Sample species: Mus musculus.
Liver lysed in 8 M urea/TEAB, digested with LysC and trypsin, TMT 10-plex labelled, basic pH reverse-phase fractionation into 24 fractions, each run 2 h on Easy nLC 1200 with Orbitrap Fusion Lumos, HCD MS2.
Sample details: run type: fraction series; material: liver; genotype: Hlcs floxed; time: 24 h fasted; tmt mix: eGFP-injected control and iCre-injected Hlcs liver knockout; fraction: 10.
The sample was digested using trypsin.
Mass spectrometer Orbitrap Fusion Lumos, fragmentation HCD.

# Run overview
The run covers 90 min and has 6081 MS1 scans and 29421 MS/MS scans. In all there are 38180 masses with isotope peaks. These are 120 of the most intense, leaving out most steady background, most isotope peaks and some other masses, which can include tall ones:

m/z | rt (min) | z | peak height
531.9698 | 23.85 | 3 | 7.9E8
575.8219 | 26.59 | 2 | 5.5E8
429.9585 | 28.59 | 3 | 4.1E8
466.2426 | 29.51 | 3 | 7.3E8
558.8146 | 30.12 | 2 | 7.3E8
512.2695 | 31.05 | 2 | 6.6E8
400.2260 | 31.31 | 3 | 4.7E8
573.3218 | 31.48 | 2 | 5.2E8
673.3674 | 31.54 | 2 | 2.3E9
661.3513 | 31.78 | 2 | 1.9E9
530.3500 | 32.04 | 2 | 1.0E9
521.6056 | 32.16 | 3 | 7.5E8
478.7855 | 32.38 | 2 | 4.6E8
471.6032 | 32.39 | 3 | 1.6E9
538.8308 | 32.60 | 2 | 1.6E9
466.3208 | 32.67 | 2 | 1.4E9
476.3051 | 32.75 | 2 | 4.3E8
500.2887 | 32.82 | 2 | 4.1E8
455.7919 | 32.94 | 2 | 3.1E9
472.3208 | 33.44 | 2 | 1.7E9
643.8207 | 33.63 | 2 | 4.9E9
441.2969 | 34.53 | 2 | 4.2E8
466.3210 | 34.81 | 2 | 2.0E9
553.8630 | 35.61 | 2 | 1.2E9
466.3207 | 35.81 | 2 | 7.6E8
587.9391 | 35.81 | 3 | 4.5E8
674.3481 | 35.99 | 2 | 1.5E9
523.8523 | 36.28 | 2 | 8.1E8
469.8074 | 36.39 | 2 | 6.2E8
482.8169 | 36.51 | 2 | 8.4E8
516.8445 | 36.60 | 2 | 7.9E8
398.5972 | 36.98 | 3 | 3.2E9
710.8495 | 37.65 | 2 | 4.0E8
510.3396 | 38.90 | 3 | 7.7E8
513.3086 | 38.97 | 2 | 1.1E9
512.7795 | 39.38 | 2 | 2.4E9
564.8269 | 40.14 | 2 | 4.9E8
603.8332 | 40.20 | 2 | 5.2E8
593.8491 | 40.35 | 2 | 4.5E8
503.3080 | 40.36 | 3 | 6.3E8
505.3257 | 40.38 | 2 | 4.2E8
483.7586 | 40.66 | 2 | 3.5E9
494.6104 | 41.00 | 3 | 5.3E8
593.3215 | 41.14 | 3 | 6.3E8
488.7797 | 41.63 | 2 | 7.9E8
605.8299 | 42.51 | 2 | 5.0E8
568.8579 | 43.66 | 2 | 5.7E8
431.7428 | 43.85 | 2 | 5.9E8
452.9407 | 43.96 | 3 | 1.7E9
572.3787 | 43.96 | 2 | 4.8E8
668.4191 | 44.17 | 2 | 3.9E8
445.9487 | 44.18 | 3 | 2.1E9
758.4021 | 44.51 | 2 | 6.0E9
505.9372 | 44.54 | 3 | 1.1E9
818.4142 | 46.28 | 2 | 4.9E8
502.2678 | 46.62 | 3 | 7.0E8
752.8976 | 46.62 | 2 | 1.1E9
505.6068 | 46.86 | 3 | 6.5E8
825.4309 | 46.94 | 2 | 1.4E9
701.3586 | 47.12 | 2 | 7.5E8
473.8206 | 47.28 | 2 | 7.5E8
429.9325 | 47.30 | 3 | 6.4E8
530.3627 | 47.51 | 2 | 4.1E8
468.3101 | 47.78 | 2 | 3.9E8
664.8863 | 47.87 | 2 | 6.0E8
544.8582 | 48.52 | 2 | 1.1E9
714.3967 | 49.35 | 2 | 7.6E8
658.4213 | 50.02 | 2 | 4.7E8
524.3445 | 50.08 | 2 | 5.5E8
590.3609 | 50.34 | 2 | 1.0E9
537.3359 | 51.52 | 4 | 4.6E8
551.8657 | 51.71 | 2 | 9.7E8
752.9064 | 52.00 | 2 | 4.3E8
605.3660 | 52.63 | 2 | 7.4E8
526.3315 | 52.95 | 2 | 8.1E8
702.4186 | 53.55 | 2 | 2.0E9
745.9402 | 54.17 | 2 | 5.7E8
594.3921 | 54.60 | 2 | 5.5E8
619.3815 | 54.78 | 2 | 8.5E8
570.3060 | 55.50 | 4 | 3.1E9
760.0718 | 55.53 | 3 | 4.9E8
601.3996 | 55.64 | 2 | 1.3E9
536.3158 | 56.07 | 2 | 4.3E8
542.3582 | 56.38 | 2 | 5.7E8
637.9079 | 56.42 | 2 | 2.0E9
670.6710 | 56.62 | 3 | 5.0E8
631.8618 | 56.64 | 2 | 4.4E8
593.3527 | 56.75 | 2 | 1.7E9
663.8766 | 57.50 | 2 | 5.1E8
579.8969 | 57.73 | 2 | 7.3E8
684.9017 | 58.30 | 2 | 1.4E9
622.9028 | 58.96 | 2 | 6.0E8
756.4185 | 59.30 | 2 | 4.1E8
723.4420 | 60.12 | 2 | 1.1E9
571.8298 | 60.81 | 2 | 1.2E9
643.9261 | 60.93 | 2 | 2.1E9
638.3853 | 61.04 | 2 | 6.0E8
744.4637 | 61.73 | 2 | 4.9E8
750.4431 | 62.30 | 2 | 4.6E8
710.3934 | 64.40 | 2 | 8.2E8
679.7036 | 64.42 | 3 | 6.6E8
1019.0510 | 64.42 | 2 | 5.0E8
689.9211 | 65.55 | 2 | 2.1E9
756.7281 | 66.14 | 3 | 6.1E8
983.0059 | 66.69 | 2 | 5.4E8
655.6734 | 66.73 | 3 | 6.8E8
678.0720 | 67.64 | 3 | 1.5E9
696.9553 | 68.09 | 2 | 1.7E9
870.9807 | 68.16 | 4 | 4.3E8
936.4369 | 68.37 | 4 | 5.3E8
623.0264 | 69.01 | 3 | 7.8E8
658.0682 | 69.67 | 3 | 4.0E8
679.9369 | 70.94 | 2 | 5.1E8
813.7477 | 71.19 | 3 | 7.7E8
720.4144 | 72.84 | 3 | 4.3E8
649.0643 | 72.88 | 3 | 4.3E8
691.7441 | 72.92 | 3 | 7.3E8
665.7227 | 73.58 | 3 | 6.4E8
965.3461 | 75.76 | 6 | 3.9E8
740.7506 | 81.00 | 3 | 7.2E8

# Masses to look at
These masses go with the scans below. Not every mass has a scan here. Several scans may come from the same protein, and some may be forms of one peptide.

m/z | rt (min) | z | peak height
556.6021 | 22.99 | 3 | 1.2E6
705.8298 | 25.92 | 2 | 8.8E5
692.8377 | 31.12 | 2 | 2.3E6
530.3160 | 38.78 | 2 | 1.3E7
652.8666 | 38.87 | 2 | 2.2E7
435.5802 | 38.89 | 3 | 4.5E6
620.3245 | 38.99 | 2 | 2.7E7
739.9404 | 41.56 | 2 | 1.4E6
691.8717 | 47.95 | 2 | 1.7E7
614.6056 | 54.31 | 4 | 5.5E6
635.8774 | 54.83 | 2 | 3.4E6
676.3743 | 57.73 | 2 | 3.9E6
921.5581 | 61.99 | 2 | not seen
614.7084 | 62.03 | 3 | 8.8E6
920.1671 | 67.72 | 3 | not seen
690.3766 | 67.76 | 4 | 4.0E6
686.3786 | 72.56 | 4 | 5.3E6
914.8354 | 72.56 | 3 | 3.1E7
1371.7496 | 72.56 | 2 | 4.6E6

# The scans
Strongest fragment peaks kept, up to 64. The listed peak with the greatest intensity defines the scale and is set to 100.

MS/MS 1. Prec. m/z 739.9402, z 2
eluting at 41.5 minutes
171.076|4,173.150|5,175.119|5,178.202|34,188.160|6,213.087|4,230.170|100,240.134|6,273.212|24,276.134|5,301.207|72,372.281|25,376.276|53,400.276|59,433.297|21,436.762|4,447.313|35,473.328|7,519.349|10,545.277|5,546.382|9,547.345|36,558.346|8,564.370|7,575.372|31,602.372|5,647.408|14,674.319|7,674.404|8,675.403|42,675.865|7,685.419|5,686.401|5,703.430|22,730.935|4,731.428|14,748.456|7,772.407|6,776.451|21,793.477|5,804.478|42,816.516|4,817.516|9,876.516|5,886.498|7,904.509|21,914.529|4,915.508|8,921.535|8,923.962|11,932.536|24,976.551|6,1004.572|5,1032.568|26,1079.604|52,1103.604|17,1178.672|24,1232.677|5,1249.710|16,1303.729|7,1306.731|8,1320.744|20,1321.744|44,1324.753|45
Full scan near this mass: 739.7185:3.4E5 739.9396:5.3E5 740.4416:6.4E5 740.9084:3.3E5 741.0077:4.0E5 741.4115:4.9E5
Proposed peptide: [TMT6plex]-AVFQTQQAK[TMT6plex]
Probability: 0.99
Fragment ions:
* 230.170 = cleaved tag
* 301.207 = b(1)
* 400.276 = b(2)
* 376.276 = y(1)
* 1079.604 = y(7)
* 804.478 = y(5)
* 675.403 = b(4)
* 547.345 = b(3)
* 447.313 = y(2)
* 575.372 = y(3)
* 1032.568 = b(7)
* 372.281 = a(2)
* 932.536 = y(6)
* 273.212 = a(1)
* 1178.672 = y(8)
* 703.430 = y(4)
* 904.509 = b(6)
* 776.451 = b(5)
* 1103.604 = b(8)
* 731.428 = parent-NH3 2+
* 647.408 = a(4)
* 519.349 = a(3)
* 915.508 = y(6)-NH3
* 558.346 = y(3)-NH3
* 886.498 = b(6)-H2O
* 748.456 = a(5)
* 1004.572 = a(7)
* 276.134 = internal FQ
* 685.419 = y(4)-H2O
* 876.516 = a(6)
* 686.401 = y(4)-NH3
* 914.529 = y(6)-H2O
* 730.935 = parent-H2O 2+

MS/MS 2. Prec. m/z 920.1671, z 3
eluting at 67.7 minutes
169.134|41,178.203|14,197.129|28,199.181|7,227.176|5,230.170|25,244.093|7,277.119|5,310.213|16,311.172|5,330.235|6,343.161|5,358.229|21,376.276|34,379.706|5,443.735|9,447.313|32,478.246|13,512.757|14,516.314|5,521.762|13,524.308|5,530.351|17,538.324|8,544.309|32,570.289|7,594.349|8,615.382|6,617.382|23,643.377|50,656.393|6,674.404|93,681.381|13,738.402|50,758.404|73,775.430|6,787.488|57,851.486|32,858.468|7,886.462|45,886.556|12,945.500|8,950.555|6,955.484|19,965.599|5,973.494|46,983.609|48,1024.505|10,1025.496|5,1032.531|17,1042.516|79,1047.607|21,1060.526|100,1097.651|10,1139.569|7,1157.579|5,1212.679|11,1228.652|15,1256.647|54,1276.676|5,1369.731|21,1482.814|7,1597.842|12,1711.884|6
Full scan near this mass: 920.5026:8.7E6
Proposed peptide: [TMT6plex]-QWVDQSSPVLLDNPVLGSM[Oxidation]AK[TMT6plex]
Probability: 0.99
Fragment ions:
* 1060.526 = b(7)
* 674.404 = y(5)-CH4SO
* 1042.516 = b(7)-H2O
* 758.404 = b(4)
* 787.488 = y(6)-CH4SO
* 1256.647 = b(9)
* 738.402 = y(5)
* 643.377 = b(3)
* 983.609 = y(8)-CH4SO
* 973.494 = b(6)
* 886.462 = b(5)
* 169.134 = internal PV-CO
* 376.276 = y(1)
* 851.486 = y(6)
* 544.309 = b(2)
* 447.313 = y(2)
* 197.129 = internal PV
* 230.170 = cleaved tag
* 617.382 = y(4)-CH4SO
* 1047.607 = y(8)
* 358.229 = b(1)
* 1369.731 = b(10)
* 955.484 = b(6)-H2O
* 1032.531 = a(7)
* 530.351 = y(3)-CH4SO
* 310.213 = internal PVL
* 1228.652 = a(9)
* 681.381 = y(4)
* 1597.842 = b(12)
* 886.556 = y(7)-CH4SO
* 1212.679 = y(10)-CH4SO
* 1097.651 = y(9)-CH4SO
* 945.500 = a(6)
* 594.349 = y(3)
* 538.324 = internal PVLLD
* 858.468 = a(5)
* 244.093 = internal DQ
* 1139.569 = b(8)-H2O
* 1482.814 = b(11)
* 199.181 = internal LL-CO
* 1711.884 = b(13)
* 330.235 = a(1)
* 950.555 = y(7)
* 615.382 = a(3)
* 1157.579 = b(8)
* 311.172 = internal NPV
* 516.314 = a(2)
* 524.308 = y(8) 2+
* 1276.676 = y(10)
* 227.176 = internal LL
* 343.161 = internal VDQ

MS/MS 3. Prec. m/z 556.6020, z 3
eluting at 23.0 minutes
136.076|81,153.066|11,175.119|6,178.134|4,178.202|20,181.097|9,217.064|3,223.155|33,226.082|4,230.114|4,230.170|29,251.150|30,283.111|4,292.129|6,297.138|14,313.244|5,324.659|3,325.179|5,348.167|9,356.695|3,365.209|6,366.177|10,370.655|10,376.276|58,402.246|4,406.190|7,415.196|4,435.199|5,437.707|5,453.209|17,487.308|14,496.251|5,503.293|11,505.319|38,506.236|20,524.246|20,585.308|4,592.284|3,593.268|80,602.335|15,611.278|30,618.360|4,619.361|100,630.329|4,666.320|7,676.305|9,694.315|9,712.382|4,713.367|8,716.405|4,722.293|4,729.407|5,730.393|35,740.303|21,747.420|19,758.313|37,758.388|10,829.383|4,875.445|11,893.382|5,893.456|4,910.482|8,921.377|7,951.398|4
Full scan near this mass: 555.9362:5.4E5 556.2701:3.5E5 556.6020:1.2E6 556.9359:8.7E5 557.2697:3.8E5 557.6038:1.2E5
Proposed peptide: HIDSASM[Oxidation]YQNEK[TMT6plex]
Probability: 0.99
Fragment ions:
* 619.361 = y(3)
* 136.076 = imm Y
* 593.268 = b(6)-H2O
* 376.276 = y(1)
* 505.319 = y(2)
* 758.313 = b(7)
* 730.393 = y(4)-NH3
* 223.155 = a(2)
* 251.150 = b(2)
* 611.278 = b(6)
* 230.170 = cleaved tag
* 740.303 = b(7)-H2O
* 506.236 = b(5)-H2O
* 524.246 = b(5)
* 747.420 = y(4)
* 453.209 = b(4)
* 602.335 = y(3)-NH3
* 487.308 = y(2)-H2O
* 297.138 = b(6)-H2O 2+
* 370.655 = b(7)-H2O 2+
* 366.177 = b(3)
* 694.315 = b(7)-CH4SO
* 348.167 = b(3)-H2O
* 910.482 = y(5)
* 921.377 = b(8)
* 292.129 = internal YQ
* 365.209 = y(4)-H2O 2+
* 496.251 = a(5)
* 729.407 = y(4)-H2O
* 435.199 = b(4)-H2O
* 893.382 = a(8)
* 893.456 = y(5)-NH3

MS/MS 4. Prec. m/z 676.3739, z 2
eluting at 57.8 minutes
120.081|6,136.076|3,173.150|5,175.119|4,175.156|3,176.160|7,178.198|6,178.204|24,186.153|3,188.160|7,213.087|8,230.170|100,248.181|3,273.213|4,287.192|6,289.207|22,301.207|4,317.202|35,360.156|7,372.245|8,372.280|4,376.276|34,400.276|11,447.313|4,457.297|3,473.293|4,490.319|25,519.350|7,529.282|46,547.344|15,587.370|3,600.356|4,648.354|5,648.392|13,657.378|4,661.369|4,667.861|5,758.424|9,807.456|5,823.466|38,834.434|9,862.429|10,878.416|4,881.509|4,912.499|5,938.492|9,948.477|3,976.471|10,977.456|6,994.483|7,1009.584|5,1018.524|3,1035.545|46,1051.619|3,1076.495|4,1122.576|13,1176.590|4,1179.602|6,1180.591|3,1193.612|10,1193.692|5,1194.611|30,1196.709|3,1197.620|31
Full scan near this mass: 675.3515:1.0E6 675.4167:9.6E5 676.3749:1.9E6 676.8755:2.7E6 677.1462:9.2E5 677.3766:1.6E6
Proposed peptide: [TMT6plex]-SPDFWNK[TMT6plex]
Probability: 0.95
Fragment ions:
* 230.170 = cleaved tag
* 1035.545 = y(6)
* 529.282 = b(3)
* 823.466 = y(4)
* 317.202 = b(1)
* 376.276 = y(1)
* 490.319 = y(2)
* 289.207 = a(1)
* 862.429 = b(5)
* 976.471 = b(6)
* 834.434 = a(5)
* 938.492 = y(5)
* 360.156 = internal PDF
* 120.081 = imm F
* 667.861 = parent-NH3 2+
* 473.293 = y(2)-NH3
* 1018.524 = y(6)-NH3
* 948.477 = a(6)

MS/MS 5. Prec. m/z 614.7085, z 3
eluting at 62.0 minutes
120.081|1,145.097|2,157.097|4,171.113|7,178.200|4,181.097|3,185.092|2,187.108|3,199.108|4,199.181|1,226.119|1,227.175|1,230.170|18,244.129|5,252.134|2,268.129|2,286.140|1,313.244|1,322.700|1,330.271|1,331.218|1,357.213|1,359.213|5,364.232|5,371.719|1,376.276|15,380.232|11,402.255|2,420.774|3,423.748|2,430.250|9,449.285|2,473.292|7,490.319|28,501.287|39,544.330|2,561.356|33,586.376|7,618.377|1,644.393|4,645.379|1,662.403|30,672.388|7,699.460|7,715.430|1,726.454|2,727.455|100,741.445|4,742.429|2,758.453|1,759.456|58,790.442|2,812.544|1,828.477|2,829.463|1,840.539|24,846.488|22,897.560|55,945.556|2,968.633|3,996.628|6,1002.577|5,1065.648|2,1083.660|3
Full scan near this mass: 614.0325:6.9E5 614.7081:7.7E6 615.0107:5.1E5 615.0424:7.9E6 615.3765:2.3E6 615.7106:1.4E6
Proposed peptide: [TMT6plex]-EAALILGVSPTANK[TMT6plex]
Probability: 0.99
Fragment ions:
* 727.455 = b(5)
* 759.456 = y(5)
* 897.560 = b(7)
* 501.287 = b(3)
* 561.356 = y(3)
* 662.403 = y(4)
* 490.319 = y(2)
* 840.539 = b(6)
* 846.488 = y(6)
* 230.170 = cleaved tag
* 376.276 = y(1)
* 380.232 = y(5) 2+
* 430.250 = b(2)
* 171.113 = internal LG
* 699.460 = a(5)
* 473.292 = a(3)
* 996.628 = b(8)
* 359.213 = b(1)
* 244.129 = internal GVS
* 1002.577 = y(8)
* 741.445 = y(5)-H2O
* 199.108 = internal PT
* 157.097 = internal GV
* 644.393 = y(4)-H2O
* 181.097 = internal PT-H2O
* 187.108 = internal VS
* 1083.660 = b(9)
* 968.633 = a(8)
* 185.092 = internal SP
* 742.429 = y(5)-NH3
* 828.477 = y(6)-H2O
* 544.330 = y(3)-NH3
* 268.129 = internal SPT-H2O
* 945.556 = y(7)
* 1065.648 = b(9)-H2O
* 402.255 = a(2)
* 423.748 = y(6) 2+
* 331.218 = a(1)
* 227.175 = internal LI
* 226.119 = internal GVS-H2O
* 286.140 = internal SPT
* 829.463 = y(6)-NH3
* 645.379 = y(4)-NH3
* 371.719 = y(5)-NH3 2+
* 812.544 = a(6)
* 357.213 = internal LGVS
* 322.700 = y(4)-H2O 2+
* 199.181 = internal LI-CO

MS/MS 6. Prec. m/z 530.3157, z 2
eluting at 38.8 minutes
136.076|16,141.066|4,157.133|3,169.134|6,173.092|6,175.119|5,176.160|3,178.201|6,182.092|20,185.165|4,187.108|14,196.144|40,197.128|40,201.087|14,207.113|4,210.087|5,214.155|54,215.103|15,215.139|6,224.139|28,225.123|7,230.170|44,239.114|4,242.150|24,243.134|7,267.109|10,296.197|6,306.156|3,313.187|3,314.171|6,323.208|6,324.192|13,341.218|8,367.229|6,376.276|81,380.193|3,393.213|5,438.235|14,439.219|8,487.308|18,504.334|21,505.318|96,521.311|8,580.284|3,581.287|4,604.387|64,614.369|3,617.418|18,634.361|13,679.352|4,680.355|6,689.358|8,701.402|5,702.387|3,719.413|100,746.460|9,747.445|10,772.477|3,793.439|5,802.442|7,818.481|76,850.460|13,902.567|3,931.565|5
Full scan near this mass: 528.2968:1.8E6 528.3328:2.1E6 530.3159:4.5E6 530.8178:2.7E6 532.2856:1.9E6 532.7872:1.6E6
Proposed peptide: QLVDVEK[TMT6plex]
Probability: 0.99
Fragment ions:
* 719.413 = y(4)
* 505.318 = y(2)
* 376.276 = y(1)
* 818.481 = y(5)
* 604.387 = y(3)
* 214.155 = a(2)
* 230.170 = cleaved tag
* 224.139 = b(2)-H2O
* 242.150 = b(2)
* 487.308 = y(2)-H2O
* 215.103 = internal VD
* 438.235 = b(4)-H2O
* 187.108 = internal VD-CO
* 324.192 = b(3)-NH3
* 341.218 = b(3)
* 521.311 = parent-H2O 2+
* 439.219 = b(4)-NH3
* 225.123 = b(2)-NH3
* 323.208 = b(3)-H2O
* 314.171 = internal VDV
* 931.565 = y(6)
* 701.402 = y(4)-H2O
* 702.387 = y(4)-NH3

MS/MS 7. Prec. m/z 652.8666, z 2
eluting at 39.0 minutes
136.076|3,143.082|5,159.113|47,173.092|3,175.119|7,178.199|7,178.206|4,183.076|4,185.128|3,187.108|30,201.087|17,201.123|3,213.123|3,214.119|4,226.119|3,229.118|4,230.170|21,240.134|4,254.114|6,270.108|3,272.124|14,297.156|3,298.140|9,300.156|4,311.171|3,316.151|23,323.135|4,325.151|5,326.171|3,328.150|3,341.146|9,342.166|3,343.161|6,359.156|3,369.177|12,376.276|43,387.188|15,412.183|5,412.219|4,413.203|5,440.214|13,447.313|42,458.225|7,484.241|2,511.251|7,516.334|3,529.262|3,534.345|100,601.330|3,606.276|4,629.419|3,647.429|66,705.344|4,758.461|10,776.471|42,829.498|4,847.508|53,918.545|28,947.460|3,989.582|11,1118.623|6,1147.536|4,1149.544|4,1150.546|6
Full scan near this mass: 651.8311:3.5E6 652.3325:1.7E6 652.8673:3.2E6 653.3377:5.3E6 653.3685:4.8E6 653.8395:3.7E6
Proposed peptide: SVEAAAELSAK[TMT6plex]
Probability: 0.99
Fragment ions:
* 534.345 = y(3)
* 647.429 = y(4)
* 847.508 = y(6)
* 159.113 = a(2)
* 376.276 = y(1)
* 776.471 = y(5)
* 447.313 = y(2)
* 187.108 = b(2)
* 918.545 = y(7)
* 316.151 = b(3)
* 230.170 = cleaved tag
* 201.087 = internal EA
* 387.188 = b(4)
* 272.124 = internal EAA
* 440.214 = b(5)-H2O
* 369.177 = b(4)-H2O
* 989.582 = y(8)
* 758.461 = y(5)-H2O
* 298.140 = b(3)-H2O
* 458.225 = b(5)
* 511.251 = b(6)-H2O
* 254.114 = internal EAA-H2O
* 343.161 = internal EAAA
* 1118.623 = y(9)
* 143.082 = internal AA
* 229.118 = internal VE
* 829.498 = y(6)-H2O
* 214.119 = internal AAA
* 300.156 = internal VEA
* 183.076 = internal EA-H2O
* 173.092 = internal EA-CO
* 516.334 = y(3)-H2O
* 201.123 = internal LS
* 529.262 = b(6)
* 629.419 = y(4)-H2O

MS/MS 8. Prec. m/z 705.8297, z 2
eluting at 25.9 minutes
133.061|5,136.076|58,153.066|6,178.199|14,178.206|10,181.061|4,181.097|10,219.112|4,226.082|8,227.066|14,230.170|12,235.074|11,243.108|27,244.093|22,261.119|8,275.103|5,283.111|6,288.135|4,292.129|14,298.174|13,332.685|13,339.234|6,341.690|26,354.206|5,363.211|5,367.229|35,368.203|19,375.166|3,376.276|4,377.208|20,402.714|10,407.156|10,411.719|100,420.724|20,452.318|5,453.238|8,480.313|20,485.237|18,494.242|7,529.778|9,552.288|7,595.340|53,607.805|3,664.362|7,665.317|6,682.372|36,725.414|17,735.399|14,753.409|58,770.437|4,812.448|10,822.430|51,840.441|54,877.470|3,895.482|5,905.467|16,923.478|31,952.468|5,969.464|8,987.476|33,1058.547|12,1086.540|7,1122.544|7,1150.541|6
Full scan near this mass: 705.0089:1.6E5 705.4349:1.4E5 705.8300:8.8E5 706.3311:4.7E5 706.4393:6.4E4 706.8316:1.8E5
Proposed peptide: [TMT6plex]-HIDSASM[Oxidation]YQN
Probability: 0.99
Fragment ions:
* 411.719 = b(6)-H2O 2+
* 753.409 = b(5)
* 136.076 = imm Y
* 840.441 = b(6)
* 595.340 = b(3)
* 822.430 = b(6)-H2O
* 682.372 = b(4)
* 367.229 = b(1)
* 987.476 = b(7)
* 923.478 = b(7)-CH4SO
* 243.108 = y(2)-H2O
* 244.093 = y(2)-NH3
* 420.724 = b(6) 2+
* 377.208 = b(5) 2+
* 480.313 = b(2)
* 368.203 = b(5)-H2O 2+
* 485.237 = b(7)-H2O 2+
* 725.414 = a(5)
* 735.399 = b(5)-H2O
* 292.129 = internal YQ
* 230.170 = cleaved tag
* 235.074 = internal SM[Oxidation]
* 812.448 = a(6)
* 407.156 = y(3)-NH3
* 261.119 = y(2)
* 969.464 = b(7)-H2O
* 494.242 = b(7) 2+
* 1122.544 = a(8)
* 664.362 = b(4)-H2O
* 1086.540 = b(8)-CH4SO
* 339.234 = a(1)
* 1150.541 = b(8)
* 133.061 = y(1)
* 452.318 = a(2)

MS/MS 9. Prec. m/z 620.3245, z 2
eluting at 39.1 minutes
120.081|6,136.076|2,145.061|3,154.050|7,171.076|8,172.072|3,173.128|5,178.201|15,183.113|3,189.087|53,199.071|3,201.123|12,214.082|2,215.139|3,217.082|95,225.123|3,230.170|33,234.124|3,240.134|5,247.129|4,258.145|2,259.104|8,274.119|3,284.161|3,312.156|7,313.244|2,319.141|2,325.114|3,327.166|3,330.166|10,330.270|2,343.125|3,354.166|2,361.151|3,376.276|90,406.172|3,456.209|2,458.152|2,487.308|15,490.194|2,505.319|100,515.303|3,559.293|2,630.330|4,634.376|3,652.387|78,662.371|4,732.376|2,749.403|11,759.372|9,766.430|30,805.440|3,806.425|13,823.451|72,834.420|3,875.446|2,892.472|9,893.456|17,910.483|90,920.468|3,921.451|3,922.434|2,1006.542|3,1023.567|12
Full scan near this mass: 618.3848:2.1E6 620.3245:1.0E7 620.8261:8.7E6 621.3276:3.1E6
Proposed peptide: SELSGNFEK[TMT6plex]
Probability: 0.99
Fragment ions:
* 505.319 = y(2)
* 217.082 = b(2)
* 376.276 = y(1)
* 910.483 = y(6)
* 652.387 = y(3)
* 823.451 = y(5)
* 189.087 = a(2)
* 230.170 = cleaved tag
* 766.430 = y(4)
* 893.456 = y(6)-NH3
* 487.308 = y(2)-H2O
* 806.425 = y(5)-NH3
* 1023.567 = y(7)
* 201.123 = internal LS
* 749.403 = y(4)-NH3
* 330.166 = b(3)
* 892.472 = y(6)-H2O
* 259.104 = internal SGN
* 312.156 = b(3)-H2O
* 120.081 = imm F
* 173.128 = internal LS-CO
* 240.134 = internal LSG-H2O
* 145.061 = internal SG
* 406.172 = internal SGNF
* 199.071 = b(2)-H2O
* 183.113 = internal LS-H2O
* 634.376 = y(3)-H2O
* 172.072 = internal GN
* 805.440 = y(5)-H2O
* 1006.542 = y(7)-NH3
* 319.141 = internal GNF
* 456.209 = b(5)-H2O
* 258.145 = internal LSG

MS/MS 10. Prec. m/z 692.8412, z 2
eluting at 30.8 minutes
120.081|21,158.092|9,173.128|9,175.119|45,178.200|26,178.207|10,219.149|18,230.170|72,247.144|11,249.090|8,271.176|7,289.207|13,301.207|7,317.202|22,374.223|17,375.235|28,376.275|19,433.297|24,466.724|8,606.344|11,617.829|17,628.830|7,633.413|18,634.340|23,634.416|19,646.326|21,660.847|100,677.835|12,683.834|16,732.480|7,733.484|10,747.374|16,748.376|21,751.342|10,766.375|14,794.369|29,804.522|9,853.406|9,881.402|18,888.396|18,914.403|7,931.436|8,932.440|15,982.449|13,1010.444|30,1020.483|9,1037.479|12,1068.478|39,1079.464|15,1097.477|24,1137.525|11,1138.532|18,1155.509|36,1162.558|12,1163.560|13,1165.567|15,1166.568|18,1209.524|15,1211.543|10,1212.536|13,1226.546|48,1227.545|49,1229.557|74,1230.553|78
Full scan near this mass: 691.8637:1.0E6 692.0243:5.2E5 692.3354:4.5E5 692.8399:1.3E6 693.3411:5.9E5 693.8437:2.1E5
Proposed peptide: [TMT6plex]-SGPYC[Carbamidomethyl]SESIR
Probability: 0.99
Fragment ions:
* 230.170 = cleaved tag
* 175.119 = y(1)
* 1068.478 = y(9)
* 1010.444 = b(7)
* 794.369 = b(5)
* 375.235 = y(3)
* 1097.477 = b(8)
* 634.340 = b(4)
* 317.202 = b(1)
* 881.402 = b(6)
* 374.223 = b(2)
* 683.834 = parent-H2O 2+
* 1079.464 = b(8)-H2O
* 766.375 = a(5)
* 982.449 = a(7)
* 289.207 = a(1)
* 606.344 = a(4)
* 751.342 = y(6)
* 158.092 = y(1)-NH3
* 853.406 = a(6)
* 271.176 = y(2)-NH3
* 914.403 = y(7)

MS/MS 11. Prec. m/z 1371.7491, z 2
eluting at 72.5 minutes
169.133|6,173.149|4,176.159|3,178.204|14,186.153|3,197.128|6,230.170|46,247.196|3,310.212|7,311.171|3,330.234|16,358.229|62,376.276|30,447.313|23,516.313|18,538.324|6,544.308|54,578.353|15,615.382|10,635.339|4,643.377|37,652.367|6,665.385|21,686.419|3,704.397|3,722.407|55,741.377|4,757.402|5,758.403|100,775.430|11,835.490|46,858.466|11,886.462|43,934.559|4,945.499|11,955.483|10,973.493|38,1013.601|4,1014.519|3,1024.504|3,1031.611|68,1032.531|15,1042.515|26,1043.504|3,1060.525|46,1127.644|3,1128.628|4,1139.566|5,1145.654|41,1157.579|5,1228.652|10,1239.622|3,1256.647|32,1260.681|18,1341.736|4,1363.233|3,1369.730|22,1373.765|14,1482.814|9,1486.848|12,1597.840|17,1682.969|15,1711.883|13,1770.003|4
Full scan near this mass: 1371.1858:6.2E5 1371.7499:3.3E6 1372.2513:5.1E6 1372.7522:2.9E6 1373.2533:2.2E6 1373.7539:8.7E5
Against scan 2, the neutral mass is about 16.00 Da lighter. Shared peaks include that scan's b(8), b(9), b(10), b(11), b(12), b(13), y(1) and y(2). Moved by the same mass: scan 2's y(3) to 578.353, y(4) to 665.385, y(5) to 722.407, y(6) to 835.490, y(7) to 934.559.
Proposed peptide: [TMT6plex]-QWVDQSSPVLLDNPVLGSMAK[TMT6plex]
Probability: 0.99
Fragment ions:
* 758.403 = b(4)
* 1031.611 = y(8)
* 358.229 = b(1)
* 722.407 = y(5)
* 544.308 = b(2)
* 230.170 = cleaved tag
* 835.490 = y(6)
* 1060.525 = b(7)
* 886.462 = b(5)
* 1145.654 = y(9)
* 973.493 = b(6)
* 643.377 = b(3)
* 1256.647 = b(9)
* 376.276 = y(1)
* 1042.515 = b(7)-H2O
* 447.313 = y(2)
* 1369.730 = b(10)
* 665.385 = y(4)
* 516.313 = a(2)
* 1260.681 = y(10)
* 1597.840 = b(12)
* 330.234 = a(1)
* 578.353 = y(3)
* 1032.531 = a(7)
* 1682.969 = y(14)
* 1373.765 = y(11)
* 1711.883 = b(13)
* 1486.848 = y(12)
* 945.499 = a(6)
* 858.466 = a(5)
* 955.483 = b(6)-H2O
* 615.382 = a(3)
* 1228.652 = a(9)
* 1482.814 = b(11)
* 310.212 = internal PVL
* 169.133 = internal PV-CO
* 538.324 = internal PVLLD
* 197.128 = internal PV
* 652.367 = internal PVLLDN
* 1139.566 = b(8)-H2O
* 1157.579 = b(8)
* 934.559 = y(7)
* 1128.628 = y(9)-NH3
* 1013.601 = y(8)-H2O
* 1341.736 = a(10)
* 741.377 = b(4)-NH3
* 1770.003 = y(15)
* 1127.644 = y(9)-H2O
* 704.397 = y(5)-H2O
* 1363.233 = parent-NH3 2+
* 1239.622 = b(9)-NH3
* 1043.504 = b(7)-NH3
* 311.171 = internal NPV

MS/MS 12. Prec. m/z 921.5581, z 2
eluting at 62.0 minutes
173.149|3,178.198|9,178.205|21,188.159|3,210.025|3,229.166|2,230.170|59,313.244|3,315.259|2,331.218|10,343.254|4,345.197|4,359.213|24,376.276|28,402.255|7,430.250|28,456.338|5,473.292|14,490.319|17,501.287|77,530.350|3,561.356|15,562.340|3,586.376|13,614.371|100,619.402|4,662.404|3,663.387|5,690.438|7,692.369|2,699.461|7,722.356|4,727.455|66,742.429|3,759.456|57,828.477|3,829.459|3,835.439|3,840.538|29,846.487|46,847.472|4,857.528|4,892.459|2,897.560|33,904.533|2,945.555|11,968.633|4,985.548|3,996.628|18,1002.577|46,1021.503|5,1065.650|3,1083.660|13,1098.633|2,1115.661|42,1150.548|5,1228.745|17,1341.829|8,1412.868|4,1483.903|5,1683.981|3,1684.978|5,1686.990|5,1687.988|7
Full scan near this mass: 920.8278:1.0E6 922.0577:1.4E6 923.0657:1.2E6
The same neutral mass as scan 5, at another charge and at about the same time. Shared peaks include that scan's y(1), y(2), y(3), y(4), y(5), y(6), y(7) and y(8).
Proposed peptide: [TMT6plex]-EAALILGVSPTANK[TMT6plex]
Probability: 0.99
Fragment ions:
* 614.371 = b(4)
* 501.287 = b(3)
* 727.455 = b(5)
* 230.170 = cleaved tag
* 759.456 = y(5)
* 846.487 = y(6)
* 1002.577 = y(8)
* 1115.661 = y(9)
* 897.560 = b(7)
* 840.538 = b(6)
* 430.250 = b(2)
* 376.276 = y(1)
* 359.213 = b(1)
* 996.628 = b(8)
* 1228.745 = y(10)
* 490.319 = y(2)
* 561.356 = y(3)
* 473.292 = a(3)
* 586.376 = a(4)
* 1083.660 = b(9)
* 945.555 = y(7)
* 331.218 = a(1)
* 1341.829 = y(11)
* 699.461 = a(5)
* 402.255 = a(2)
* 1483.903 = y(13)
* 1412.868 = y(12)
* 968.633 = a(8)
* 985.548 = y(8)-NH3
* 828.477 = y(6)-H2O
* 1065.650 = b(9)-H2O
* 662.404 = y(4)
* 742.429 = y(5)-NH3
* 829.459 = y(6)-NH3
* 1098.633 = y(9)-NH3

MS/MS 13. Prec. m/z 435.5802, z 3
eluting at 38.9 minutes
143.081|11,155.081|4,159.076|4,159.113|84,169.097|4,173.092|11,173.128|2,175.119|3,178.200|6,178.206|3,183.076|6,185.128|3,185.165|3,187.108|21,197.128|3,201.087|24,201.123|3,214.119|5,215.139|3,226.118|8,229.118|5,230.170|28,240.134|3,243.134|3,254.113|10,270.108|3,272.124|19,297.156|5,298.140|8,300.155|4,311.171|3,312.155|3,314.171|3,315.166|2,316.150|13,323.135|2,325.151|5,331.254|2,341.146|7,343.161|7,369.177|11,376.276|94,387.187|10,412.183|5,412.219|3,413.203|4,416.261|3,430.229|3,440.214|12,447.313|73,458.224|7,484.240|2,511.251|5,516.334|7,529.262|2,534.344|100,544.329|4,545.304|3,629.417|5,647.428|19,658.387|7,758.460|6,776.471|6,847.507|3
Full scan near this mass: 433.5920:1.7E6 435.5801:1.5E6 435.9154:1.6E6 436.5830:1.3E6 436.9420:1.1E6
The same neutral mass as scan 7, at another charge and at about the same time. Shared peaks include that scan's b(5), b(6), y(1), y(2), y(3), y(4), y(5) and y(6).
Proposed peptide: SVEAAAELSAK[TMT6plex]
Probability: 0.99
Fragment ions:
* 534.344 = y(3)
* 376.276 = y(1)
* 159.113 = a(2)
* 447.313 = y(2)
* 230.170 = cleaved tag
* 201.087 = internal EA
* 187.108 = b(2)
* 272.124 = internal EAA
* 647.428 = y(4)
* 316.150 = b(3)
* 440.214 = b(5)-H2O
* 143.081 = internal AA
* 369.177 = b(4)-H2O
* 173.092 = internal EA-CO
* 387.187 = b(4)
* 254.113 = internal EAA-H2O
* 298.140 = b(3)-H2O
* 516.334 = y(3)-H2O
* 343.161 = internal EAAA
* 458.224 = b(5)
* 183.076 = internal EA-H2O
* 776.471 = y(5)
* 758.460 = y(5)-H2O
* 214.119 = internal AAA
* 511.251 = b(6)-H2O
* 229.118 = internal VE
* 629.417 = y(4)-H2O
* 159.076 = internal SA
* 300.155 = internal VEA
* 169.097 = b(2)-H2O
* 201.123 = internal LS
* 847.507 = y(6)
* 243.134 = internal EL
* 215.139 = internal EL-CO
* 314.171 = internal AEL
* 430.229 = a(5)
* 173.128 = internal LS-CO
* 529.262 = b(6)

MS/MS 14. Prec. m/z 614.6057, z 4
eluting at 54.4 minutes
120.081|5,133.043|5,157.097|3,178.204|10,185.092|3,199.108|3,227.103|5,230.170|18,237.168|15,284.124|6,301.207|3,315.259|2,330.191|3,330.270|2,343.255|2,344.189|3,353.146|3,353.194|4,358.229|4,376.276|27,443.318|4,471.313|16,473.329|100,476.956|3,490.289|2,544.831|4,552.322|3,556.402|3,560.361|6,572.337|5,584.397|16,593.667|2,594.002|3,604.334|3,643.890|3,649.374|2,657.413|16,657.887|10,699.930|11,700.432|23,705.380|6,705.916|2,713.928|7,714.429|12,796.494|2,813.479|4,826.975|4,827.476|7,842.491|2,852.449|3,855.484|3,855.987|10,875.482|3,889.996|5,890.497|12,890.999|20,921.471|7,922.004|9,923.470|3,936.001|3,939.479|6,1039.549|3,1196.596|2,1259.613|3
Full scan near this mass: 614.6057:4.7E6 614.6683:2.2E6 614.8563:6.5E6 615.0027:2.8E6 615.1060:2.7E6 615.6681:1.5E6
Proposed peptide: [TMT6plex]-AGLLPNHRPQLPEGC[Carbamidomethyl]LPK[TMT6plex]
Probability: 0.99
Fragment ions:
* 473.329 = y(2)
* 376.276 = y(1)
* 230.170 = cleaved tag
* 584.397 = b(4)
* 471.313 = b(3)
* 237.168 = y(2) 2+
* 827.476 = b(13) 2+ isotope
* 713.928 = b(11) 2+
* 284.124 = internal PEG
* 227.103 = internal PE
* 133.043 = imm C(cam)
* 358.229 = b(2)
* 544.831 = b(8) 2+
* 826.975 = b(13) 2+
* 443.318 = a(3)
* 301.207 = b(1)
* 556.402 = a(4)
* 855.484 = b(14) 2+
* 199.108 = internal PE-CO
Probably mixed in: [TMT6plex]-IM[Oxidation]NTFSVM[Oxidation]PSPK[TMT6plex] [z=3] - b(2) 490.289, y(3) 560.361, b(3) 604.334, y(4) 657.413, b(4) 705.380, b(5) 852.449, b(6) 939.479

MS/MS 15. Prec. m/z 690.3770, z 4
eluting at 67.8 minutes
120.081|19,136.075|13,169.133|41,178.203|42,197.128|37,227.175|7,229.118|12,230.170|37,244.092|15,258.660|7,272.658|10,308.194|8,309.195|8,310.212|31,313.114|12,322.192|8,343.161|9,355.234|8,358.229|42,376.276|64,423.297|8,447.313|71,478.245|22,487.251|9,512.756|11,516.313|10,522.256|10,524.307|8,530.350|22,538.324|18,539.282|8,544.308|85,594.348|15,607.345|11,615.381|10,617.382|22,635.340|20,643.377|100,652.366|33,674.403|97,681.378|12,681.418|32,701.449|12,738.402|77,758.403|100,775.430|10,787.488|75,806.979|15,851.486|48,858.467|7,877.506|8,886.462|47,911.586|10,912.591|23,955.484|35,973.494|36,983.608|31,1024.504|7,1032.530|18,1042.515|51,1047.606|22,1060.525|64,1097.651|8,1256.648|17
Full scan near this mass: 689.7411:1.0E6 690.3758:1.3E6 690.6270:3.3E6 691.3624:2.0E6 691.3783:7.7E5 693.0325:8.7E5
The same neutral mass as scan 2, in a different charge state and at about the same time. Shared peaks include that scan's y(1), y(2), y(3), y(4), y(5), y(6), y(8) and y(8) 2+.
Proposed peptide: [TMT6plex]-QWVDQSSPVLLDNPVLGSM[Oxidation]AK[TMT6plex]
Probability: 0.99
Fragment ions:
* 643.377 = b(3)
* 758.403 = b(4)
* 674.403 = y(5)-CH4SO
* 544.308 = b(2)
* 738.402 = y(5)
* 787.488 = y(6)-CH4SO
* 447.313 = y(2)
* 1060.525 = b(7)
* 376.276 = y(1)
* 1042.515 = b(7)-H2O
* 851.486 = y(6)
* 886.462 = b(5)
* 358.229 = b(1)
* 169.133 = internal PV-CO
* 230.170 = cleaved tag
* 197.128 = internal PV
* 973.494 = b(6)
* 955.484 = b(6)-H2O
* 652.366 = internal PVLLDN
* 310.212 = internal PVL
* 983.608 = y(8)-CH4SO
* 1047.606 = y(8)
* 530.350 = y(3)-CH4SO
* 617.382 = y(4)-CH4SO
* 538.324 = internal PVLLD
* 1032.530 = a(7)
* 1256.648 = b(9)
* 594.348 = y(3)
* 244.092 = internal DQ
* 681.378 = y(4)
* 229.118 = internal LD
* 615.381 = a(3)
* 516.313 = a(2)
* 343.161 = internal VDQ
* 423.297 = internal PVLL
* 1097.651 = y(9)-CH4SO
* 524.307 = y(8) 2+
* 227.175 = internal LL
* 858.467 = a(5)

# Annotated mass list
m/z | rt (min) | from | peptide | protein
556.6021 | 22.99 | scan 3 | HIDSASM[Oxidation]YQNEK[TMT6plex] | Akr1c6
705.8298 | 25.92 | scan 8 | [TMT6plex]-HIDSASM[Oxidation]YQN | Akr1c6
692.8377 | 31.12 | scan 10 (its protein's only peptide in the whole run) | [TMT6plex]-SGPYC[Carbamidomethyl]SESIR | Prcp (rests on one peptide)
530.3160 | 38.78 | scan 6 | QLVDVEK[TMT6plex] | Ufsp2
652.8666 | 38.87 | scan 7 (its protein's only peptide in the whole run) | SVEAAAELSAK[TMT6plex] | Ptms (rests on one peptide)
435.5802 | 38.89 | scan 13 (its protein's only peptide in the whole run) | SVEAAAELSAK[TMT6plex] | Ptms (rests on one peptide)
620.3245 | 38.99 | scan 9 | SELSGNFEK[TMT6plex] | Anxa11
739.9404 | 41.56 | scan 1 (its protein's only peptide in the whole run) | [TMT6plex]-AVFQTQQAK[TMT6plex] | Tomm40l (rests on one peptide)
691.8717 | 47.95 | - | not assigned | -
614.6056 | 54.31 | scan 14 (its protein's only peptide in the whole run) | [TMT6plex]-AGLLPNHRPQLPEGC[Carbamidomethyl]LPK[TMT6plex] | Mrps18a (rests on one peptide)
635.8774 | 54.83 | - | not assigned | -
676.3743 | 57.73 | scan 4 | [TMT6plex]-SPDFWNK[TMT6plex] | Ufsp2
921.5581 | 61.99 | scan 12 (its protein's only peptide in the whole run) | [TMT6plex]-EAALILGVSPTANK[TMT6plex] | Dnajc19 (rests on one peptide)
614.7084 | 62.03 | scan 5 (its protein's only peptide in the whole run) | [TMT6plex]-EAALILGVSPTANK[TMT6plex] | Dnajc19 (rests on one peptide)
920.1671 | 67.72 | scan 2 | [TMT6plex]-QWVDQSSPVLLDNPVLGSM[Oxidation]AK[TMT6plex] | Akr1c6
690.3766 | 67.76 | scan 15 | [TMT6plex]-QWVDQSSPVLLDNPVLGSM[Oxidation]AK[TMT6plex] | Akr1c6
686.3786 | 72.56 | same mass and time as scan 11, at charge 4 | [TMT6plex]-QWVDQSSPVLLDNPVLGSMAK[TMT6plex] | Akr1c6
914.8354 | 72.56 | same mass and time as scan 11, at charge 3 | [TMT6plex]-QWVDQSSPVLLDNPVLGSMAK[TMT6plex] | Akr1c6
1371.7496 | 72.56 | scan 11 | [TMT6plex]-QWVDQSSPVLLDNPVLGSMAK[TMT6plex] | Akr1c6

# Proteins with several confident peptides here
- Scans 2, 3, 8, 11 and 15: 3 peptides of Estradiol 17 beta-dehydrogenase 5 (Akr1c6, P70694). These scans cover residues 48-59 and 226-246 of its 323 residues.
- Scans 4 and 6: 2 peptides of Ufm1-specific protease 2 (Ufsp2, Q99K23). These scans cover residues 168-174 and 440-446 of its 461 residues.